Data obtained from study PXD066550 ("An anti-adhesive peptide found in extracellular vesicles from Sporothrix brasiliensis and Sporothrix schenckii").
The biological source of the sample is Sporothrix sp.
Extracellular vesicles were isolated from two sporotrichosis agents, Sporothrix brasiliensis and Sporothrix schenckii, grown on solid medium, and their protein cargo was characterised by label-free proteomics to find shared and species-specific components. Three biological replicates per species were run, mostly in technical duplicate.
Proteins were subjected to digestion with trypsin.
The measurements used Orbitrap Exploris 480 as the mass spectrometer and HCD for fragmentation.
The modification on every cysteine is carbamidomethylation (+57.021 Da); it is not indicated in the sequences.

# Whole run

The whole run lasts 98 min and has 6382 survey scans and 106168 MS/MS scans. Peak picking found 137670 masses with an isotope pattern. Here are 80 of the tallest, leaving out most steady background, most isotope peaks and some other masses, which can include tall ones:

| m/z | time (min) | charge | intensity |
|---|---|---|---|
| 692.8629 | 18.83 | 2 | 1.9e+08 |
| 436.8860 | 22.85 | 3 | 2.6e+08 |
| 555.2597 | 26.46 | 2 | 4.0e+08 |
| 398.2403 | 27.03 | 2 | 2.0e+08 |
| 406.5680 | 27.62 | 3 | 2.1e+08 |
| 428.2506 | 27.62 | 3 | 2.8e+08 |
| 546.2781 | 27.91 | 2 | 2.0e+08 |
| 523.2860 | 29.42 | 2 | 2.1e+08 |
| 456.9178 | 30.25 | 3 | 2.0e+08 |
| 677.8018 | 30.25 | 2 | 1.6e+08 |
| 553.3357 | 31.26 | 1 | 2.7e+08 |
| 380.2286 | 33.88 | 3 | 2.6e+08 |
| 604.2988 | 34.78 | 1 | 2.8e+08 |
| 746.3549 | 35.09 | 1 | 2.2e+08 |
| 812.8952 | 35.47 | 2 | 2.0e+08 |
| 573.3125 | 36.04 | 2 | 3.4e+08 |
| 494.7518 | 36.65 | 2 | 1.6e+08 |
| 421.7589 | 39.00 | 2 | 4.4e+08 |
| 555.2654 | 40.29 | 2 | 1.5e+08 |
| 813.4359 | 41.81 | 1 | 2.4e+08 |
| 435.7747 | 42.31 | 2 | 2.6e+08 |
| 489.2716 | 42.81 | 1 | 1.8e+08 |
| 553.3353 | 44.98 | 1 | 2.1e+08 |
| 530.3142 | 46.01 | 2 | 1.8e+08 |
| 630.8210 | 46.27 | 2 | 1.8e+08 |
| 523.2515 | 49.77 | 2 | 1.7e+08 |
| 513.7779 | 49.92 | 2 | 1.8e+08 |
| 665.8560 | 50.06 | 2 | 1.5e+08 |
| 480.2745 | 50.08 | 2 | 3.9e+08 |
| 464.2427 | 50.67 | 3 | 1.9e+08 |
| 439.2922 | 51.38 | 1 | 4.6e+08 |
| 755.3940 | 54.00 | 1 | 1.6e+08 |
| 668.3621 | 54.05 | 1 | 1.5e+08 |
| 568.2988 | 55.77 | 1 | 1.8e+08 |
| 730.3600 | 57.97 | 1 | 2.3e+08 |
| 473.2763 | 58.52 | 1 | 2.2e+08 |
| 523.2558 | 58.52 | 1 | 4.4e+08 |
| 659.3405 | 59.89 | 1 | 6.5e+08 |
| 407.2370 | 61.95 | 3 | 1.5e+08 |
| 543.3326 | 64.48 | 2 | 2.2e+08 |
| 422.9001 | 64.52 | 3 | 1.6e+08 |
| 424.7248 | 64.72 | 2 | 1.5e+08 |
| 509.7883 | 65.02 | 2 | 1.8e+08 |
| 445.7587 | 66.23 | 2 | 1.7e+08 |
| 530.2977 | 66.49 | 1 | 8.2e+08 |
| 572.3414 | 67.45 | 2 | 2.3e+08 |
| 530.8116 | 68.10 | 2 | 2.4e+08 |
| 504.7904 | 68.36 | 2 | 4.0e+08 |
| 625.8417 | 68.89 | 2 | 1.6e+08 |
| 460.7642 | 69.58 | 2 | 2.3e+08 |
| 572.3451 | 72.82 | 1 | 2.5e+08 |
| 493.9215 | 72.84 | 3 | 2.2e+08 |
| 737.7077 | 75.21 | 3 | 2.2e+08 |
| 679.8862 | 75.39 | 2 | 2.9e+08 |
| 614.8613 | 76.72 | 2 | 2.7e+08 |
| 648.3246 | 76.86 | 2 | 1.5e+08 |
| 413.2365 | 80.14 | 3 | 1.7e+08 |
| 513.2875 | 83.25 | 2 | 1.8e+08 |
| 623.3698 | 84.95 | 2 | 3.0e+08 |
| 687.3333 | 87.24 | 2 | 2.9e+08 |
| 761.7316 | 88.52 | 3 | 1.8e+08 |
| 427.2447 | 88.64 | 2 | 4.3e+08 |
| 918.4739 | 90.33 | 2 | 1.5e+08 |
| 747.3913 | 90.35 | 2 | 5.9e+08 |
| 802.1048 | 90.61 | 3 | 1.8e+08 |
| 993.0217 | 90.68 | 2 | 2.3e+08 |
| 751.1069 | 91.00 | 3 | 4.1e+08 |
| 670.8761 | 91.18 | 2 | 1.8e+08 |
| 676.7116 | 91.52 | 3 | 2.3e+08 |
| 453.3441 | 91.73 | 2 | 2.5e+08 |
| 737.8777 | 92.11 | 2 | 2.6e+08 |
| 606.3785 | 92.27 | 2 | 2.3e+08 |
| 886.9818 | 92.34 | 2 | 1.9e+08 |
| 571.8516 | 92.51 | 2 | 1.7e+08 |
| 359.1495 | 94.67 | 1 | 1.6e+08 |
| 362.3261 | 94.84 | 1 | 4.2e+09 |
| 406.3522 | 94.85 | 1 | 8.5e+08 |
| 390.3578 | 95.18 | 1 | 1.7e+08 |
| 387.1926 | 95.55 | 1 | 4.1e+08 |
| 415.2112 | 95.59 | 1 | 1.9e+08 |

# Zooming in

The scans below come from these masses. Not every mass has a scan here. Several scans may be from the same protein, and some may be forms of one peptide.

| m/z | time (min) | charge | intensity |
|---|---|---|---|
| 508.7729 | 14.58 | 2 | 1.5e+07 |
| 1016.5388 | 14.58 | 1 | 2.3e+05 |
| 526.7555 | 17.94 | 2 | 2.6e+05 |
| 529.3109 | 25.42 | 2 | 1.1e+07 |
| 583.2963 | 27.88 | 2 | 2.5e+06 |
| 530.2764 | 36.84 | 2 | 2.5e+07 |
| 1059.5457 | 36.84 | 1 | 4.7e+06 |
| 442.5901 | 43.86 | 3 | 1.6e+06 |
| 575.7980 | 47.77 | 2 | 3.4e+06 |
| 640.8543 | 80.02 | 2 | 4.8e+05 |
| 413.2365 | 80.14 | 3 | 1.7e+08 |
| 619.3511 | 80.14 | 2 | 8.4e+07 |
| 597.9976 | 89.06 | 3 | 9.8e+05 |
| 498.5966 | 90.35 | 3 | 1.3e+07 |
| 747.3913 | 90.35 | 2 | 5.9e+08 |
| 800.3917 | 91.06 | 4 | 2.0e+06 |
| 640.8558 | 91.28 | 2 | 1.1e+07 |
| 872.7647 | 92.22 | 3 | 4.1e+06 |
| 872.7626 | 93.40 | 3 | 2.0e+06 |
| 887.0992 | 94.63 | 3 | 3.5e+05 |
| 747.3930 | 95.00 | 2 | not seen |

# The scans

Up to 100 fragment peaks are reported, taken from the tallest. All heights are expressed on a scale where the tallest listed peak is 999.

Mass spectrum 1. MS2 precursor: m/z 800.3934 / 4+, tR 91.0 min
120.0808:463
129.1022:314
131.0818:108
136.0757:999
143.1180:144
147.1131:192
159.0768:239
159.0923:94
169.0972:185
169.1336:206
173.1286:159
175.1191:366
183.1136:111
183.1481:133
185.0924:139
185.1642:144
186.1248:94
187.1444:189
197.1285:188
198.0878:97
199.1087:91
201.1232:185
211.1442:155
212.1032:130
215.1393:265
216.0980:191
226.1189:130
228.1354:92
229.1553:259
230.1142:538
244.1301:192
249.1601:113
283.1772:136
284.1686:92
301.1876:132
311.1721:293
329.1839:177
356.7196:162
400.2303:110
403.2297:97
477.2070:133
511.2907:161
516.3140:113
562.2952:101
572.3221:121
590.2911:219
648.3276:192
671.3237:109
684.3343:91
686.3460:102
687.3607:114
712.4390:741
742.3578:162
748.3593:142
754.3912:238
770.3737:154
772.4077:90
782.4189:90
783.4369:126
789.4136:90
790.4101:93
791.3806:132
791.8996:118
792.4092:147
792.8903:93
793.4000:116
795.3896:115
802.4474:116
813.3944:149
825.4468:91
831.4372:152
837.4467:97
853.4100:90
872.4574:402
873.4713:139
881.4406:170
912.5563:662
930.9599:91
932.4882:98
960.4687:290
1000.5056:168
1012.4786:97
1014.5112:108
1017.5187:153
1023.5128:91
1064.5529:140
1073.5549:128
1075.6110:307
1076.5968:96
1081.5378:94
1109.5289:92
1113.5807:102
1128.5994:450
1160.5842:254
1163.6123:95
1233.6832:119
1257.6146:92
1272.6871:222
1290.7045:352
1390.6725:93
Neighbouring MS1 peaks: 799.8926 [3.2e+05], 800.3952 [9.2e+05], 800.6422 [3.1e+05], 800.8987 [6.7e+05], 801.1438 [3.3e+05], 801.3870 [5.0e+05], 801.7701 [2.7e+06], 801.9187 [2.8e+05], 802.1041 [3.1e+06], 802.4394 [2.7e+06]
Candidate peptides:
#1 SAAVGYQAPTYSAAVTASDNLSIFAASYHHK (prob. 99%)
Annotation: 120.08 is imm F, 129.10 is y1-18, 131.08 is a2, 136.08 is imm Y, 147.11 is y1, 159.08 is b2, 212.10 is b3-18, 228.14 is internal AVG, 230.11 is b3, 284.17 is y2, 301.19 is a4, 311.17 is b4-18, 329.18 is b4, 671.32 is y5, 742.36 is y6, 748.36 is b8, 795.39 is y14^2, 813.39 is y7, 881.44 is y16^2, 930.96 is y17^2, 960.47 is y8, 1073.55 is y9, 1081.54 is a11, 1109.53 is b11, 1160.58 is y10

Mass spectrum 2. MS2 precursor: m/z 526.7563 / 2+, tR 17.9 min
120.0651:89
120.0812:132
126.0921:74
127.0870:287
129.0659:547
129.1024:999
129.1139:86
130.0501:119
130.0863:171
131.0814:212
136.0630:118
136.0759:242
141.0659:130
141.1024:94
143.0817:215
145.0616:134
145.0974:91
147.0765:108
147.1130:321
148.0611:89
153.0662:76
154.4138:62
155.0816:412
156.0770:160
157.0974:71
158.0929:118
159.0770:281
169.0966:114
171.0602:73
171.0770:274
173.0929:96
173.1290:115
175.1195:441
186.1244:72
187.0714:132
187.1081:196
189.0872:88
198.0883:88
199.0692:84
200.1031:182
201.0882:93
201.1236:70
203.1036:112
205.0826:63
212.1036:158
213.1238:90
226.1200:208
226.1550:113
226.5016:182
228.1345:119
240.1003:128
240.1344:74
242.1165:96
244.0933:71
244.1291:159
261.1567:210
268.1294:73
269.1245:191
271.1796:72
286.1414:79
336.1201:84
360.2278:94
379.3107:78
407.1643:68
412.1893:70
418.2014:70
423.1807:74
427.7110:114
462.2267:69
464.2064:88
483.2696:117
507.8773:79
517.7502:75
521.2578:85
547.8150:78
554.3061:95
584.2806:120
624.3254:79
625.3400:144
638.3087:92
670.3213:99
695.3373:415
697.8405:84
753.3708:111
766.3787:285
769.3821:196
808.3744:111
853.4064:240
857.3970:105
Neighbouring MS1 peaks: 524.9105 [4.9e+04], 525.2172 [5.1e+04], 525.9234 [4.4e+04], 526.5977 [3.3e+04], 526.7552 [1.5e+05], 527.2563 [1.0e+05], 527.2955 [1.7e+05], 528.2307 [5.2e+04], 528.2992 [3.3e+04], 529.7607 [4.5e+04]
Candidate peptides:
#1 AGASAGYDVNK (prob. 99%)
Annotation: 129.07 is b2, 129.10 is y1-18, 130.09 is y1-17, 136.08 is imm Y, 147.11 is y1, 200.10 is b3, 244.13 is y2-17, 261.16 is y2, 269.12 is b4-18, 336.12 is internal GYD, 360.23 is y3, 418.20 is y8-18^2, 517.75 is precursor-18^2, 638.31 is y5, 695.34 is y6, 766.38 is y7, 853.41 is y8

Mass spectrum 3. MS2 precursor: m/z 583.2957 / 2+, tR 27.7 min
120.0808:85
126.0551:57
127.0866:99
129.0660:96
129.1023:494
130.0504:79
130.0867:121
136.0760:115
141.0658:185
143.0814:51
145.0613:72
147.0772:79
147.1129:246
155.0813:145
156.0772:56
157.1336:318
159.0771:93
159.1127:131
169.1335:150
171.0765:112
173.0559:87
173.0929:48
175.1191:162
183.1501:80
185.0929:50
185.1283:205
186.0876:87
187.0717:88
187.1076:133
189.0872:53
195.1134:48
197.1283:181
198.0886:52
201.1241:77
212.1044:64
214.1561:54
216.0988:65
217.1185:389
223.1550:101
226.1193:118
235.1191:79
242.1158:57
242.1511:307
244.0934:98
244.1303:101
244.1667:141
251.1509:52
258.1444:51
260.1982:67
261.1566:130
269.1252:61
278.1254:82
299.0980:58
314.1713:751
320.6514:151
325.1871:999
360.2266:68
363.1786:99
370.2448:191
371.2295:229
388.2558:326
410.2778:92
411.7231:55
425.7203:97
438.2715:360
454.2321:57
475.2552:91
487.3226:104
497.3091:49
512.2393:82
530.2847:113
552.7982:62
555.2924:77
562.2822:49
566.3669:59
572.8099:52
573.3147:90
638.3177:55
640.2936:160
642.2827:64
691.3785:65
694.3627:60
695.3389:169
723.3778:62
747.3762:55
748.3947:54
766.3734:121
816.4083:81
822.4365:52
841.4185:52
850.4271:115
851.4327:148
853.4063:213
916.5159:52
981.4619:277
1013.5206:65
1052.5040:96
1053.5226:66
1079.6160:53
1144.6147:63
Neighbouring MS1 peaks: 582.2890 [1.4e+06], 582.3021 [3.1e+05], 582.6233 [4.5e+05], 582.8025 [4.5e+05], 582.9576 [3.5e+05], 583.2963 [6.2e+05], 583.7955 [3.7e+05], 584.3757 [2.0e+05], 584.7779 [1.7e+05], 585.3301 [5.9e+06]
Against scan 2, this peptide measures about 113.08 Da heavier. Shared peaks include scan 2's y1, y2, y3, y5, y6, y7 and y8. Moved by the same mass: scan 2's b2 to 242.15 (b3 here).
Candidate peptides:
#1 LAGASAGYDVNK (prob. 99%)
Annotation: 129.10 is y1-18, 130.09 is y1-17, 136.08 is imm Y, 147.11 is y1, 157.13 is a2, 185.13 is b2, 198.09 is internal GAS-18, 214.16 is a3, 216.10 is internal GAS, 242.15 is b3, 244.13 is y2-17, 261.16 is y2, 360.23 is y3, 475.26 is y4, 638.32 is y5, 695.34 is y6, 766.37 is y7, 853.41 is y8, 981.46 is y10, 1052.50 is y11

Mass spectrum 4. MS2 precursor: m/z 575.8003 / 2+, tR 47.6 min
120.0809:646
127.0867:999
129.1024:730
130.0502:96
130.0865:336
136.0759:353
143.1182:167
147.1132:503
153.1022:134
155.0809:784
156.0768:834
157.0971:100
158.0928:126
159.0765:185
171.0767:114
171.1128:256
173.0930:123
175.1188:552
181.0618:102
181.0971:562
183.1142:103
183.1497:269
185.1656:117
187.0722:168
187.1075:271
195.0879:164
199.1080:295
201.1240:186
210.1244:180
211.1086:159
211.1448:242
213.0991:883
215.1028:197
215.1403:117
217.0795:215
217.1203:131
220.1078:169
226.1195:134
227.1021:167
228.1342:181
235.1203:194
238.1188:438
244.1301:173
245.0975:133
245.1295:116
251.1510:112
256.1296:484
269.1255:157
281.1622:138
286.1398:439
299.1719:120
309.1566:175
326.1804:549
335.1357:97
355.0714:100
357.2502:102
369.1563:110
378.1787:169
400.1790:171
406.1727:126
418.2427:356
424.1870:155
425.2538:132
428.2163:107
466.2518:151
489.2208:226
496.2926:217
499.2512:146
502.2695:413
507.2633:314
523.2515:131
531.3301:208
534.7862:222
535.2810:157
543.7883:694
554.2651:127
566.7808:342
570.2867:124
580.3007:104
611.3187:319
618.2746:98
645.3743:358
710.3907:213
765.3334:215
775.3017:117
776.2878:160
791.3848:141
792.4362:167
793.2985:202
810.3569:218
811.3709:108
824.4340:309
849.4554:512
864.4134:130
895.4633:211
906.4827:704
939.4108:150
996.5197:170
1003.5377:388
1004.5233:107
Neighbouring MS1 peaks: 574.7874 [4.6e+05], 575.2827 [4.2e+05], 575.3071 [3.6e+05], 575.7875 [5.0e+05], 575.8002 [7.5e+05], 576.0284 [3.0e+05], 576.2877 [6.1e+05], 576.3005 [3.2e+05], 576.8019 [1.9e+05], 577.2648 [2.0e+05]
Candidate peptides:
#1 GPTANVDAVIGH (prob. 90%)
Annotation: 127.09 is a2, 155.08 is b2, 156.08 is y1, 195.09 is y2-18, 213.10 is y2, 228.13 is a3, 238.12 is b3-18, 256.13 is b3, 286.14 is internal VDA, 309.16 is b4-18, 326.18 is y3, 424.19 is b5-17, 425.25 is y4, 496.29 is y5, 523.25 is b6-17, 566.78 is precursor-18^2, 611.32 is y6, 710.39 is y7, 824.43 is y8, 895.46 is y9, 996.52 is y10

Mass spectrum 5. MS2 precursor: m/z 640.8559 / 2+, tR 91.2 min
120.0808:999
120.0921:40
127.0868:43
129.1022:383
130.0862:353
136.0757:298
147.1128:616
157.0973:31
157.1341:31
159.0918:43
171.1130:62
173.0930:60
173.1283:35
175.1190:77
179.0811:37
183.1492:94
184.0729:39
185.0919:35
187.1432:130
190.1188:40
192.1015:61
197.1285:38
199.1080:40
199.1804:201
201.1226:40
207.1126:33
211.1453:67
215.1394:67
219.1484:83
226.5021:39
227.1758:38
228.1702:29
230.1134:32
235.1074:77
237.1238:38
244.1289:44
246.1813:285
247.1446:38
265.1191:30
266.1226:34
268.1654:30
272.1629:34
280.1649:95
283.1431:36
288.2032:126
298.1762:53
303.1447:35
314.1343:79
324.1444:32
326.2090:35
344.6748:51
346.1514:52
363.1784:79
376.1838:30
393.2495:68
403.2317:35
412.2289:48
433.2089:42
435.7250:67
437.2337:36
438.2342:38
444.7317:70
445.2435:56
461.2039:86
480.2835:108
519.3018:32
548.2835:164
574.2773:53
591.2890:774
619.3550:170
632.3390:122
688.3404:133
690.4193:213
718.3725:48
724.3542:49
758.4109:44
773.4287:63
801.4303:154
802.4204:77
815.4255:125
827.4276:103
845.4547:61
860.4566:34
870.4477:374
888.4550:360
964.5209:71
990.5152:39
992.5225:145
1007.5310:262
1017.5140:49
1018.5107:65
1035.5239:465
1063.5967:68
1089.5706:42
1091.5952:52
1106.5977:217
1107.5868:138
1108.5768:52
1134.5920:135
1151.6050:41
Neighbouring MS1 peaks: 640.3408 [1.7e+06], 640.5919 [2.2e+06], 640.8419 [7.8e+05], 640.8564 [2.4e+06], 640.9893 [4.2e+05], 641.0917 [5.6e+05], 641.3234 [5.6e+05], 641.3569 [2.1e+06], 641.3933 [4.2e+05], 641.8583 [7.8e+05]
Candidate peptides:
#1 (carb)-YRLDPLSFVK (prob. 85%)
Annotation: 120.08 is imm F, 129.10 is y1-18, 130.09 is y1-17, 136.08 is imm Y, 147.11 is y1, 173.13 is internal LS-28, 179.08 is a1, 183.15 is internal PL-28, 201.12 is internal LS, 207.11 is internal SF-28, 211.15 is internal PL, 219.15 is internal FV-28, 228.17 is y2-18, 235.11 is internal SF, 246.18 is y2, 247.14 is internal FV, 280.16 is internal PLS-18, 298.18 is internal PLS, 344.67 is b5^2, 346.15 is b2-17, 363.18 is b2, 393.25 is y3, 403.23 is y7^2, 435.73 is b7-18^2, 444.73 is b7^2, 445.24 is internal PLSF, 480.28 is y4, 591.29 is b4, 632.34 is precursor-17^2, 688.34 is b5, 690.42 is y6, 773.43 is a6, 801.43 is b6, 870.45 is b7-18, 888.46 is b7, 1007.53 is a8, 1017.51 is b8-18, 1018.51 is b8-17, 1035.52 is b8, 1106.60 is a9, 1134.59 is b9

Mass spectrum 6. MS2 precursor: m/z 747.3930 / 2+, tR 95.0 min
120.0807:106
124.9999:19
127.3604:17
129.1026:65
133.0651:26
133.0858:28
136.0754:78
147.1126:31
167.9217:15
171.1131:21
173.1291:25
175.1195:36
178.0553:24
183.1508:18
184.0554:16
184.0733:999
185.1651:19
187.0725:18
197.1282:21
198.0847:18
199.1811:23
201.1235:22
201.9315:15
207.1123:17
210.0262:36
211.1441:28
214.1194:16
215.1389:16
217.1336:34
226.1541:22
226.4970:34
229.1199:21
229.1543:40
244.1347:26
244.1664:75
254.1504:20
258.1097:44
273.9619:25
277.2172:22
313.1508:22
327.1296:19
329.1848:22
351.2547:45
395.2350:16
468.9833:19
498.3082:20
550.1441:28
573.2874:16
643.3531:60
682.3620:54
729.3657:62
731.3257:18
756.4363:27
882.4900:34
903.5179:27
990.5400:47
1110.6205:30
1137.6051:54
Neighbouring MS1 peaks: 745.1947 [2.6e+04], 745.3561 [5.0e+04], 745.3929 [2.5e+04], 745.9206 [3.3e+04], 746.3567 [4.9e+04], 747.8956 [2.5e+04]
Candidate peptides:
#1 AEGVFSFLPATQAR (prob. 90%)
Annotation: 120.08 is imm F, 175.12 is y1, 258.11 is b3, 643.35 is y6, 756.44 is y7, 903.52 is y8, 990.54 is y9, 1137.61 is y10

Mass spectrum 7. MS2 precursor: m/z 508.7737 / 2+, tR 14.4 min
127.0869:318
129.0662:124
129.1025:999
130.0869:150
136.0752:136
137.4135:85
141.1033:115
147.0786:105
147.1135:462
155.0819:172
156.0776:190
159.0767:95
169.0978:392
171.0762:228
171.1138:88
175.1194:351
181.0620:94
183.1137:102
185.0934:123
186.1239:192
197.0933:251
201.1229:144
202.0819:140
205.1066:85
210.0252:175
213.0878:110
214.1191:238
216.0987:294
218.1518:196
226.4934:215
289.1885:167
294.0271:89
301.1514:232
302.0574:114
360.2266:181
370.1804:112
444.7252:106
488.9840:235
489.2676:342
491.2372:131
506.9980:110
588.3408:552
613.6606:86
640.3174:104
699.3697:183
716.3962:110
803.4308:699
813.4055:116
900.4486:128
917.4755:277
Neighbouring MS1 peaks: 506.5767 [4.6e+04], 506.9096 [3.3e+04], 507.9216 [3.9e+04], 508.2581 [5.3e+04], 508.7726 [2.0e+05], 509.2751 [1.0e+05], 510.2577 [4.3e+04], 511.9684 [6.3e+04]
Candidate peptides:
#1 VNSQVEAAAK (prob. 99%)
Annotation: 129.10 is y1-18, 130.09 is y1-17, 147.11 is y1, 186.12 is a2, 197.09 is b2-17, 201.12 is y2-17, 202.08 is internal NS, 214.12 is b2, 216.10 is internal SQ, 218.15 is y2, 289.19 is y3, 301.15 is b3, 360.23 is y4, 489.27 is y5, 588.34 is y6, 699.37 is y7-17, 716.40 is y7, 803.43 is y8, 900.45 is y9-17, 917.48 is y9

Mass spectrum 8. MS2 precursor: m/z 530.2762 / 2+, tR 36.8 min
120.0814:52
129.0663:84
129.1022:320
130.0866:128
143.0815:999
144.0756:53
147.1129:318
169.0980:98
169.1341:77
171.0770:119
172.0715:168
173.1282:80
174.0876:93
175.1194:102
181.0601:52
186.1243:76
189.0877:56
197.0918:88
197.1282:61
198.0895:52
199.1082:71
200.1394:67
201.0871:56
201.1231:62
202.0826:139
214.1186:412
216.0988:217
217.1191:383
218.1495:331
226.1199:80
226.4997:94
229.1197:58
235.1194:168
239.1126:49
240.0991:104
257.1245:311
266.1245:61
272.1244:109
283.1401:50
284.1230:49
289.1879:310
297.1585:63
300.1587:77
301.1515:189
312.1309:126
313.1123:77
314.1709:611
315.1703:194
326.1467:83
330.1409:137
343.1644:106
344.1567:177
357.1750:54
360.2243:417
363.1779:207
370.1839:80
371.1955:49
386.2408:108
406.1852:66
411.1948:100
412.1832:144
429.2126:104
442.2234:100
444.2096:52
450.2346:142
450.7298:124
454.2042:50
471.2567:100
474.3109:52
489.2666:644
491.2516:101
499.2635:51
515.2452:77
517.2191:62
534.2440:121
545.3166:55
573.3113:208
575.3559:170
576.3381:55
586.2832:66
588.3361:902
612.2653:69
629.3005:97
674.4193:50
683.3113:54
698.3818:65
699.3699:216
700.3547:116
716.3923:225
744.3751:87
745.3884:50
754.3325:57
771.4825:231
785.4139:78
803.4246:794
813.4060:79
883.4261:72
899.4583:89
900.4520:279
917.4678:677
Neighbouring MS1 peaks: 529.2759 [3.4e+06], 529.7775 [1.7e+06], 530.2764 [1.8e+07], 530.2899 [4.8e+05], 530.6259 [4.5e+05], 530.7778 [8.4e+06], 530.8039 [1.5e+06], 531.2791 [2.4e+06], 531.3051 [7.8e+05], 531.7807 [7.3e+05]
Compared with scan 7, the neutral mass is about 43.00 Da heavier. Shared peaks include scan 7's y2, y3, y4, y5, y6, y7, y8 and y9. Moved by the same mass: scan 7's b2 to 257.12, b3 to 344.16.
Candidate peptides:
#1 (carb)-VNSQVEAAAK (prob. 85%)
Annotation: 129.10 is y1-18, 130.09 is y1-17, 143.08 is b1, 147.11 is y1, 174.09 is internal NS-28, 200.14 is y2-18, 201.09 is internal EA, 201.12 is y2-17, 202.08 is internal NS, 214.12 is internal AAA, 216.10 is internal SQ, 218.15 is y2, 229.12 is internal VE, 239.11 is b2-18, 240.10 is b2-17, 257.12 is b2, 272.12 is internal EAA, 289.19 is y3, 312.13 is internal NSQ-18, 326.15 is b3-18, 330.14 is internal NSQ, 344.16 is b3, 357.18 is internal QVE, 360.22 is y4, 371.20 is internal VEAA, 429.21 is internal NSQV, 444.21 is internal SQVE, 450.23 is y9-18^2, 450.73 is y9-17^2, 454.20 is b4-18, 471.26 is y5-18, 489.27 is y5, 588.34 is y6, 698.38 is y7-18, 699.37 is y7-17, 716.39 is y7, 754.33 is b7-17, 785.41 is y8-18, 803.42 is y8, 899.46 is y9-18, 917.47 is y9

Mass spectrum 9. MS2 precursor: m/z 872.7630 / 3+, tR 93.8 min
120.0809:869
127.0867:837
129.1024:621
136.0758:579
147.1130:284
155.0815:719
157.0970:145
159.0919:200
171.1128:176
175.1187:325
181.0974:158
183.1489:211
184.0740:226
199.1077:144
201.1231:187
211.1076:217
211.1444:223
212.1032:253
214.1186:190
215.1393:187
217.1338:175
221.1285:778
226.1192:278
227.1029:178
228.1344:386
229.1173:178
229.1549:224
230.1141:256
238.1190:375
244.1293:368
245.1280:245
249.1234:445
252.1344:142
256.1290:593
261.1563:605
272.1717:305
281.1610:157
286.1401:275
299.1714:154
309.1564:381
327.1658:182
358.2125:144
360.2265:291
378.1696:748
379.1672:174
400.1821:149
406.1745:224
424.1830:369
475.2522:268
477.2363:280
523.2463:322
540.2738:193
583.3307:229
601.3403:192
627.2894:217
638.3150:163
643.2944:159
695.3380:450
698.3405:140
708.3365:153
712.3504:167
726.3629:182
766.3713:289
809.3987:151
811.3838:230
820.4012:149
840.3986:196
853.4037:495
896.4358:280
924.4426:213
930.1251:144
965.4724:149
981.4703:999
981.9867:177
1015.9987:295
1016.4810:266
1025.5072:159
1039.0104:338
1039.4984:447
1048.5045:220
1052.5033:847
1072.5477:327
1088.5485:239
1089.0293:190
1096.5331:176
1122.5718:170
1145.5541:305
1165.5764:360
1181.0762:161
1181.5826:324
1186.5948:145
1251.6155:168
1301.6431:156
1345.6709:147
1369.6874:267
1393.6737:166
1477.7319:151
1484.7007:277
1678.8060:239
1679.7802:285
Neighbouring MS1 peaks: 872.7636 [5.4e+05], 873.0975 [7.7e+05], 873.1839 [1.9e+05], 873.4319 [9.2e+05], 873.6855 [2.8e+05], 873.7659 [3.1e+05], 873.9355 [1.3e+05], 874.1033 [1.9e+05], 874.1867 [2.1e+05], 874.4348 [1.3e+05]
Against scan 3, the neutral mass is about 1450.69 Da heavier. Recurring here: scan 3's y3, y4, y5, y6, y7, y8, y10 and y11.
Candidate peptides:
#1 GPTANVDAVIGHDGFLAGASAGYDVNK (prob. 99%)
Annotation: 120.08 is imm F, 127.09 is a2, 129.10 is y1-18, 136.08 is imm Y, 147.11 is y1, 155.08 is b2, 171.11 is internal AV, 181.10 is internal PT-18, 199.11 is internal PT, 212.10 is internal ASA-18, 214.12 is internal NV, 228.13 is a3, 230.11 is internal ASA, 238.12 is b3-18, 244.13 is y2-17, 256.13 is b3, 261.16 is y2, 286.14 is internal VDA, 299.17 is a4, 309.16 is b4-18, 327.17 is b4, 360.23 is y3, 400.18 is internal ANVD, 424.18 is b5-17, 475.25 is y4, 523.25 is b6-17, 540.27 is b6, 638.32 is y5, 695.34 is y6, 708.34 is b8-18, 766.37 is y7, 809.40 is b17-18^2, 811.38 is y16^2, 853.40 is y8, 896.44 is y18^2, 924.44 is y9, 981.47 is y10, 1039.01 is y21^2, 1052.50 is y11, 1088.55 is y22^2, 1145.55 is y23^2, 1165.58 is y12, 1181.08 is y24^2, 1181.58 is y24^2 isotope, 1369.69 is y14, 1484.70 is y15, 1678.81 is y17

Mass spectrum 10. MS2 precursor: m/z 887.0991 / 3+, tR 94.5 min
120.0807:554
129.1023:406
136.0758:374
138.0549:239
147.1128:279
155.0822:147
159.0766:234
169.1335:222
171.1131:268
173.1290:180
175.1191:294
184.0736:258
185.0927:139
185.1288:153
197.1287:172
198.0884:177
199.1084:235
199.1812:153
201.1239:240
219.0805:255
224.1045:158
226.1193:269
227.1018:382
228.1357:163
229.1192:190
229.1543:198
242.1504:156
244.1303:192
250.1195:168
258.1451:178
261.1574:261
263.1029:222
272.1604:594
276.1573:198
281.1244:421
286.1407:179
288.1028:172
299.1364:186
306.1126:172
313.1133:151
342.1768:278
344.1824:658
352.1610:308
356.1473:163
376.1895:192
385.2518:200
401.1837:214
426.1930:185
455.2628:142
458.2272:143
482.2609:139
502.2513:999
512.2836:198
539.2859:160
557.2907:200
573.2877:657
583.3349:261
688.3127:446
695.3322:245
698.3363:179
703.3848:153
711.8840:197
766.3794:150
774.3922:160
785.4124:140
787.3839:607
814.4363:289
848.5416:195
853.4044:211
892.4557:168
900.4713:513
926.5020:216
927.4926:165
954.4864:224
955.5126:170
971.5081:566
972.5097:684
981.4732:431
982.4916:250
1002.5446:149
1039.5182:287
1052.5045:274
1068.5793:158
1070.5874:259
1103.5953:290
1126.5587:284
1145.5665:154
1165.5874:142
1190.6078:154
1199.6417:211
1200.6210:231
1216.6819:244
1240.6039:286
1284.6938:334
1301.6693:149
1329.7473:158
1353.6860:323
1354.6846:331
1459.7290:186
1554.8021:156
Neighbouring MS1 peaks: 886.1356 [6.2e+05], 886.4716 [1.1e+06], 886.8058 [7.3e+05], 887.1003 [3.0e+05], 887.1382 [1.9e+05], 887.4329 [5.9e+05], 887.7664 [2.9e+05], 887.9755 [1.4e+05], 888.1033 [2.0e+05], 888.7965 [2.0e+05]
Candidate peptides:
#1 (carb)-GPTANVDAVIGHDGFLAGASAGYDVNK (prob. 40%)
Annotation: 120.08 is imm F, 129.10 is y1-18, 136.08 is imm Y, 147.11 is y1, 198.09 is b2, 244.13 is y2-17, 261.16 is y2, 281.12 is b3-18, 299.14 is b3, 352.16 is b4-18, 458.23 is y4-17, 695.33 is y6, 766.38 is y7, 853.40 is y8, 981.47 is y10, 1052.50 is y11, 1145.57 is y23^2, 1165.59 is y12

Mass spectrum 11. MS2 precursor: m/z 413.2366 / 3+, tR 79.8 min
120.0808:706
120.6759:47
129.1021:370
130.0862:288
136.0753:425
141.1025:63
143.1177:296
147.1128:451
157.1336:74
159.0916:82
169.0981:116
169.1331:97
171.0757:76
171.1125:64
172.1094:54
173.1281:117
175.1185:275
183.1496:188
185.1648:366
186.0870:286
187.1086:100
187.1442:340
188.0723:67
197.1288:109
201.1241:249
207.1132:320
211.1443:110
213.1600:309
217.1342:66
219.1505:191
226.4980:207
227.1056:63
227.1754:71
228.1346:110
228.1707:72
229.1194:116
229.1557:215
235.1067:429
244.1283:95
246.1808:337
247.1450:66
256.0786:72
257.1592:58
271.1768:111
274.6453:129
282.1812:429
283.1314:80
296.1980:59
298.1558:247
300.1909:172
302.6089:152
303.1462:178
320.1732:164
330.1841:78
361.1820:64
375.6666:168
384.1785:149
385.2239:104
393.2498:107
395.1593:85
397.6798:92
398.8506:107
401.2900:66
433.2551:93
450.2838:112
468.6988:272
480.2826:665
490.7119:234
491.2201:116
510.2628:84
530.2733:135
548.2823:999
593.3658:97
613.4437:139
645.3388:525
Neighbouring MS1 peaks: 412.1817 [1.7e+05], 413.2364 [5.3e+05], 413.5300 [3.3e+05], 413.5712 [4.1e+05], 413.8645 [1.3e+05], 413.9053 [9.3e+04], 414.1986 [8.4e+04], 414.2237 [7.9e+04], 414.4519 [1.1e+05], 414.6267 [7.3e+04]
Compared with scan 5, the neutral mass is about 43.01 Da lighter. Shared peaks include that scan's y1, y2, y3 and y4. Moved by the same mass: scan 5's b2 to 320.17, b4 to 548.28, b5 to 645.34.
Candidate peptides:
#1 YRLDPLSFVK (prob. 99%)
Annotation: 120.08 is imm F, 129.10 is y1-18, 130.09 is y1-17, 136.08 is imm Y, 147.11 is y1, 197.13 is y3^2, 217.13 is b3^2, 228.17 is y2-18, 229.16 is y2-17, 246.18 is y2, 274.65 is b4^2, 303.15 is b2-17, 320.17 is b2, 393.25 is y3, 433.26 is b3, 480.28 is y4, 530.27 is b4-18, 548.28 is b4, 593.37 is y5, 645.34 is b5

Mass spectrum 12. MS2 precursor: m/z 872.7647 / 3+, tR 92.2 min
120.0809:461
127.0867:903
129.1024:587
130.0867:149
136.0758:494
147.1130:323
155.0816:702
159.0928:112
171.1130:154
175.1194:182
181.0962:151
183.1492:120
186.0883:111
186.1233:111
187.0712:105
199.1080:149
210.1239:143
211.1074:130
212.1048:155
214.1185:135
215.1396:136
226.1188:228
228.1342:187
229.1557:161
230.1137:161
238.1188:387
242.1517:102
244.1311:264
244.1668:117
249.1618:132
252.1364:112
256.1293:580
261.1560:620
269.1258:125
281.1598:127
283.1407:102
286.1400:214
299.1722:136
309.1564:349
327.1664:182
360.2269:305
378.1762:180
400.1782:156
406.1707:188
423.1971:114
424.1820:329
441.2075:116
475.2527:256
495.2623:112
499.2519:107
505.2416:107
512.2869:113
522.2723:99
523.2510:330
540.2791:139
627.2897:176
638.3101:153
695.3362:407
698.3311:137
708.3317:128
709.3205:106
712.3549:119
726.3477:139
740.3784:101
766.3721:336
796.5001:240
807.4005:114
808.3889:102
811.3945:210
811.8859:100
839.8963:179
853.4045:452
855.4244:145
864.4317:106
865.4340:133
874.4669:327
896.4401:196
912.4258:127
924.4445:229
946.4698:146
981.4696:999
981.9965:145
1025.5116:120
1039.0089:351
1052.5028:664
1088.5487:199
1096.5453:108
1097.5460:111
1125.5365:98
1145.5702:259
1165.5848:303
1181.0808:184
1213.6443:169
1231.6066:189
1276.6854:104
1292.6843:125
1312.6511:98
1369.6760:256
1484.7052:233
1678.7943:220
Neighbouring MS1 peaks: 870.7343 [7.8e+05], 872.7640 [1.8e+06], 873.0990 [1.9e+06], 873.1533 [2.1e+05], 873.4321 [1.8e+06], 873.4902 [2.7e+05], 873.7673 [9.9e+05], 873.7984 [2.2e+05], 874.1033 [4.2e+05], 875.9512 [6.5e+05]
Same precursor as scan 9, but 2 min earlier. The peaks in common include scan 9's y15, y16^2, y17, y18^2, y21^2, y22^2, y23^2 and y24^2.
Candidate peptides:
#1 GPTANVDAVIGHDGFLAGASAGYDVNK (prob. 99%)
Annotation: 120.08 is imm F, 127.09 is a2, 129.10 is y1-18, 130.09 is y1-17, 136.08 is imm Y, 147.11 is y1, 155.08 is b2, 171.11 is internal AV, 181.10 is internal PT-18, 186.09 is internal AN, 186.12 is internal NV-28, 187.07 is internal DA, 199.11 is internal PT, 212.10 is internal ASA-18, 214.12 is internal NV, 228.13 is a3, 230.11 is internal ASA, 238.12 is b3-18, 242.15 is internal LAG, 244.13 is y2-17, 256.13 is b3, 261.16 is y2, 286.14 is internal VDA, 299.17 is a4, 309.16 is b4-18, 327.17 is b4, 360.23 is y3, 423.20 is b5-18, 424.18 is b5-17, 441.21 is b5, 475.25 is y4, 512.29 is a6, 522.27 is b6-18, 523.25 is b6-17, 540.28 is b6, 638.31 is y5, 695.34 is y6, 708.33 is b8-18, 709.32 is b8-17, 726.35 is b8, 766.37 is y7, 807.40 is b9-18, 808.39 is b9-17, 811.39 is y16^2, 839.90 is y17^2, 853.40 is y8, 896.44 is y18^2, 924.44 is y9, 981.47 is y10, 1039.01 is y21^2, 1052.50 is y11, 1088.55 is y22^2, 1145.57 is y23^2, 1165.58 is y12, 1181.08 is y24^2, 1231.61 is y25^2, 1312.65 is y13, 1369.68 is y14, 1484.71 is y15, 1678.79 is y17

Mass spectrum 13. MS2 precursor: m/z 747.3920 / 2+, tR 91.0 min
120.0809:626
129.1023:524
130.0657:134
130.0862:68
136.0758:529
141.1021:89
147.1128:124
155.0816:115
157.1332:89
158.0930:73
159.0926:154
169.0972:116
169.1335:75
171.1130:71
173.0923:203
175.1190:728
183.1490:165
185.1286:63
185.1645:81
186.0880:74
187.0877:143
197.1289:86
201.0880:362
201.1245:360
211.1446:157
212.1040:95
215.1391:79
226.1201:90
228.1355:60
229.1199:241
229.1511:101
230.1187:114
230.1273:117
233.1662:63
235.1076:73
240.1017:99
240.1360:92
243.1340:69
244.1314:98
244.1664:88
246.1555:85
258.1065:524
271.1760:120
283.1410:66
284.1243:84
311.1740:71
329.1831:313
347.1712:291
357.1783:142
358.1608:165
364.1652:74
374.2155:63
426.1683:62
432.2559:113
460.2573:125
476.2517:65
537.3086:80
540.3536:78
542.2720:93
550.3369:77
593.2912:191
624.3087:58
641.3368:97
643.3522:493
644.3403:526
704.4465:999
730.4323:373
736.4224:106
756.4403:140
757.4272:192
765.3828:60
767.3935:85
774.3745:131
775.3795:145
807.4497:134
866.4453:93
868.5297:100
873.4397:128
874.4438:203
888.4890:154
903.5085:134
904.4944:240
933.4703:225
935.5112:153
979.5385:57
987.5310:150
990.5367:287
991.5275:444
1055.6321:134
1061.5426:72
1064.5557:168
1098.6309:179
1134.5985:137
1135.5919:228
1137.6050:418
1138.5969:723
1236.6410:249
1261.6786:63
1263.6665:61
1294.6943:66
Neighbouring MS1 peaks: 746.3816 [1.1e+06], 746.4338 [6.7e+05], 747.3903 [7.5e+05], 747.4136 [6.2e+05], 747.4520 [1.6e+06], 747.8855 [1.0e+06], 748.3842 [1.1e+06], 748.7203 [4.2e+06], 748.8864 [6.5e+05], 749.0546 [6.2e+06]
Same precursor as scan 6, but 4 min earlier. The peaks in common include scan 6's b3, y1, y6, y7, y8, y9 and y10.
Candidate peptides:
#1 AEGVFSFLPATQAR (prob. 99%)
Annotation: 120.08 is imm F, 158.09 is y1-17, 173.09 is a2, 175.12 is y1, 201.09 is b2, 240.10 is b3-18, 246.16 is y2, 258.11 is b3, 329.18 is a4, 357.18 is b4, 374.22 is y3, 643.35 is y6, 756.44 is y7, 903.51 is y8, 990.54 is y9, 1137.61 is y10

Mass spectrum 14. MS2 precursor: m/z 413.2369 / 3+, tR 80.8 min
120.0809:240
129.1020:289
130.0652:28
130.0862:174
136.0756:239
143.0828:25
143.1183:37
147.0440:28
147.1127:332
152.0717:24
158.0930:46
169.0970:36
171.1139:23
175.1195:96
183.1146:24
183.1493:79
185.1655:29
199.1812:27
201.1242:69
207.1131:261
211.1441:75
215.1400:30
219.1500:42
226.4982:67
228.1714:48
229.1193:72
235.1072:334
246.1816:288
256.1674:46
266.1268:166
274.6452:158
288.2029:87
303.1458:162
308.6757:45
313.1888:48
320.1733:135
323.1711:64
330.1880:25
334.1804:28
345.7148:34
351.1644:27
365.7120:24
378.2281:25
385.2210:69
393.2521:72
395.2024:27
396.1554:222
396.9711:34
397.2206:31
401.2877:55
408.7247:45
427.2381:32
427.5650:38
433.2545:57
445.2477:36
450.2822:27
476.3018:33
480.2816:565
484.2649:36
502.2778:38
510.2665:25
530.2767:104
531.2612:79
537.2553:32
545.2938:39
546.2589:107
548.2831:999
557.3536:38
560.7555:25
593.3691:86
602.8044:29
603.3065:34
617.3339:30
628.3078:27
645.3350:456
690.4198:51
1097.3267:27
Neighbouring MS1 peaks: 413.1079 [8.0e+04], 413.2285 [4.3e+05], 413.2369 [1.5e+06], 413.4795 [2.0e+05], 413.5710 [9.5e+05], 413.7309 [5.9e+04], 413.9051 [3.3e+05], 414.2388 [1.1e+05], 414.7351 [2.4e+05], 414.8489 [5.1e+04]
The same precursor as scan 11. Recurring here: that scan's b4, b4^2, b5, y1, y2, y3, y4 and y5.
Candidate peptides:
#1 YRLDPLSFVK (prob. 99%)
Annotation: 120.08 is imm F, 129.10 is y1-18, 130.09 is y1-17, 136.08 is imm Y, 147.11 is y1, 183.11 is internal LS-18, 183.15 is internal PL-28, 201.12 is internal LS, 207.11 is internal SF-28, 211.14 is internal PL, 228.17 is y2-18, 229.12 is internal LD, 235.11 is internal SF, 246.18 is y2, 274.65 is b4^2, 303.15 is b2-17, 320.17 is b2, 323.17 is b5^2, 345.71 is y6^2, 385.22 is internal RLD, 393.25 is y3, 433.25 is b3, 445.25 is internal PLSF, 480.28 is y4, 530.28 is b4-18, 531.26 is b4-17, 548.28 is b4, 593.37 is y5, 628.31 is b5-17, 645.34 is b5, 690.42 is y6

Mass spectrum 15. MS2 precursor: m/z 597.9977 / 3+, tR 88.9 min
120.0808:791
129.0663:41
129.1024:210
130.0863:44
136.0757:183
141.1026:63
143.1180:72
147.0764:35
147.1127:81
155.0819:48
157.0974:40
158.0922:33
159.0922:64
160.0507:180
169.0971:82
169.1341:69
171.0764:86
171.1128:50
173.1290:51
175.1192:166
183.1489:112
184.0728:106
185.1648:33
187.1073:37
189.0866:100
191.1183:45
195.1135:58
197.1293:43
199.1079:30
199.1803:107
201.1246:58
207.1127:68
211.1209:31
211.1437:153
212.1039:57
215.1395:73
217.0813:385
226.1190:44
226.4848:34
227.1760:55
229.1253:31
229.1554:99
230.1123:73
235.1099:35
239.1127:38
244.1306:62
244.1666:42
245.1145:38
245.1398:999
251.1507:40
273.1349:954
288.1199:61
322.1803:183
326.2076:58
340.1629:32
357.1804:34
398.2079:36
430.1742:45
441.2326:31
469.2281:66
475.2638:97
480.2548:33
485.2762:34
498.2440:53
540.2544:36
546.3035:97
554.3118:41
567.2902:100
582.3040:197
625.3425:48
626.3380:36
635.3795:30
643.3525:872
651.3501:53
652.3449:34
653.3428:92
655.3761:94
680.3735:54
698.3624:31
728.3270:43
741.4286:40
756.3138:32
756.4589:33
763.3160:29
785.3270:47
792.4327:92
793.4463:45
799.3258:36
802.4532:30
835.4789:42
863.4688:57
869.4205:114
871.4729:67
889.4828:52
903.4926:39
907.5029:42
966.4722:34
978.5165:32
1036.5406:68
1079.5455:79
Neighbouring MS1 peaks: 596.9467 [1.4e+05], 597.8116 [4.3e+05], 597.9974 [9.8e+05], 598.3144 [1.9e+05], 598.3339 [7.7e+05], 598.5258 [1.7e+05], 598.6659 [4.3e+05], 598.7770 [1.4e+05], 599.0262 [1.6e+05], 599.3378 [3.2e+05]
Compared with scan 13, this peptide measures about 298.20 Da heavier. Recurring here: scan 13's y1, y6 and y8. Shifted by that mass: scan 13's b4 to 655.38 (b7 here).
Candidate peptides:
#1 GLKAEGVFSFLPATQAR (prob. 99%)
Annotation: 120.08 is imm F, 141.10 is b3-18^2, 143.12 is a2, 158.09 is y1-17, 171.11 is b2, 175.12 is y1, 229.13 is y2-17, 322.18 is y6^2, 357.18 is internal AEGV, 475.26 is y4, 546.30 is y5, 625.34 is y6-18, 626.34 is y6-17, 643.35 is y6, 655.38 is b7, 802.45 is b8, 871.47 is b9-18, 889.48 is b9, 903.49 is y8, 1036.54 is b10

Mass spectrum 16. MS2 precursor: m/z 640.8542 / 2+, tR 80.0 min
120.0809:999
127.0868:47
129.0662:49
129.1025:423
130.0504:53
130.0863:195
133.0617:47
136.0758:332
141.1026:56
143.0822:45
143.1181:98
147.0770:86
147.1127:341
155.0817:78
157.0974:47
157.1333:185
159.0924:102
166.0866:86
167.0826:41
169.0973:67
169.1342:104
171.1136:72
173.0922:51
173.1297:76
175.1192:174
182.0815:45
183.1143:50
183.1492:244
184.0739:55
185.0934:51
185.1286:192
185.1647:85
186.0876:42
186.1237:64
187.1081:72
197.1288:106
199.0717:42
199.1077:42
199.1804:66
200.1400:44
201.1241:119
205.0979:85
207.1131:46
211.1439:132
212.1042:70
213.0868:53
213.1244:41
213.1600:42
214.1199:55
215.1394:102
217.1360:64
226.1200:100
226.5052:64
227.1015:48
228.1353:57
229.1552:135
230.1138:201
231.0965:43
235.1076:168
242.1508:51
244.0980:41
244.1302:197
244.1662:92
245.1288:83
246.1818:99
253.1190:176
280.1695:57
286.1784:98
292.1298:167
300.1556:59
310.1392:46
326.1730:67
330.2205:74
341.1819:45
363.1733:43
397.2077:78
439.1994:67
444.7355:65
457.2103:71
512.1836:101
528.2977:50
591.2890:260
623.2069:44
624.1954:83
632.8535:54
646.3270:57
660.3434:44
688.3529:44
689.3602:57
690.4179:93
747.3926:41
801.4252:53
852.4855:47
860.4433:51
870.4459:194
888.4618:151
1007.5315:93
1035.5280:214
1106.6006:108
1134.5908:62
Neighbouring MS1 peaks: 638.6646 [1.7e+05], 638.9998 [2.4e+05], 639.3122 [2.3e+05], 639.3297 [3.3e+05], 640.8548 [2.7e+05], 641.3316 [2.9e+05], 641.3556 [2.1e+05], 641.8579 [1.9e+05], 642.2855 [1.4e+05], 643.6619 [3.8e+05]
The same precursor as scan 5, but 11 min earlier. Shared peaks include that scan's b6, b7, b7^2, b8, b9, y1, y2 and y6.
Candidate peptides:
#1 (carb)-YRLDPLSFVK (prob. 65%)
Annotation: 120.08 is imm F, 129.10 is y1-18, 130.09 is y1-17, 136.08 is imm Y, 147.11 is y1, 229.16 is y2-17, 246.18 is y2, 326.17 is internal LDP, 363.17 is b2, 444.74 is b7^2, 591.29 is b4, 690.42 is y6, 801.43 is b6, 870.45 is b7-18, 888.46 is b7, 1007.53 is a8, 1035.53 is b8, 1106.60 is a9, 1134.59 is b9

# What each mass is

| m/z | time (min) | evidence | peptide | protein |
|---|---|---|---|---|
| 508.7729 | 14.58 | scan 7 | VNSQVEAAAK | POR1 |
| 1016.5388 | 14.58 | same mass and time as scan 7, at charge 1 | VNSQVEAAAK | POR1 |
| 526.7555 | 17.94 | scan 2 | AGASAGYDVNK | POR1 |
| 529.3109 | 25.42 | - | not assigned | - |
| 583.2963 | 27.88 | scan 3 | LAGASAGYDVNK | POR1 |
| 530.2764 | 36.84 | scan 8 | (carb)-VNSQVEAAAK | POR1 |
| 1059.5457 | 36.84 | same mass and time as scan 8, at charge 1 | (carb)-VNSQVEAAAK | POR1 |
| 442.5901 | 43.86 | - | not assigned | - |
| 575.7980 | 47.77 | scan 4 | GPTANVDAVIGH | POR1 |
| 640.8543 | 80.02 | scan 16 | (carb)-YRLDPLSFVK (uncertain) | POR1, if the peptide is right |
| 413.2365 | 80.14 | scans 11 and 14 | YRLDPLSFVK | POR1 |
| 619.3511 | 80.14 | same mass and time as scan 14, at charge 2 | YRLDPLSFVK | POR1 |
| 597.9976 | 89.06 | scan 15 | GLKAEGVFSFLPATQAR | POR1 |
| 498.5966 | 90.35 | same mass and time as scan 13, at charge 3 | AEGVFSFLPATQAR | POR1 |
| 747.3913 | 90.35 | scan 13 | AEGVFSFLPATQAR | POR1 |
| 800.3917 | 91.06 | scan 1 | SAAVGYQAPTYSAAVTASDNLSIFAASYHHK | POR1 |
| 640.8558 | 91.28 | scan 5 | (carb)-YRLDPLSFVK | POR1 |
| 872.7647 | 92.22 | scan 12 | GPTANVDAVIGHDGFLAGASAGYDVNK | POR1 |
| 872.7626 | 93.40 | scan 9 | GPTANVDAVIGHDGFLAGASAGYDVNK | POR1 |
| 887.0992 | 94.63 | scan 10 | (carb)-GPTANVDAVIGHDGFLAGASAGYDVNK (only a guess) | POR1, if the peptide is right |
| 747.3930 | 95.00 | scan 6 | AEGVFSFLPATQAR | POR1 |

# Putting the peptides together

- Scans 1, 2, 3, 4, 5, 6, 7, 8, 9, 11, 12, 13, 14 and 15: 9 peptides of Mitochondrial porin (POR1, A0ABP0C614, Sporothrix eucalyptigena). These scans cover residues 93-109, 133-159, 166-206 and 225-234 of its 283 residues. Scans 10 and 16 may belong here too.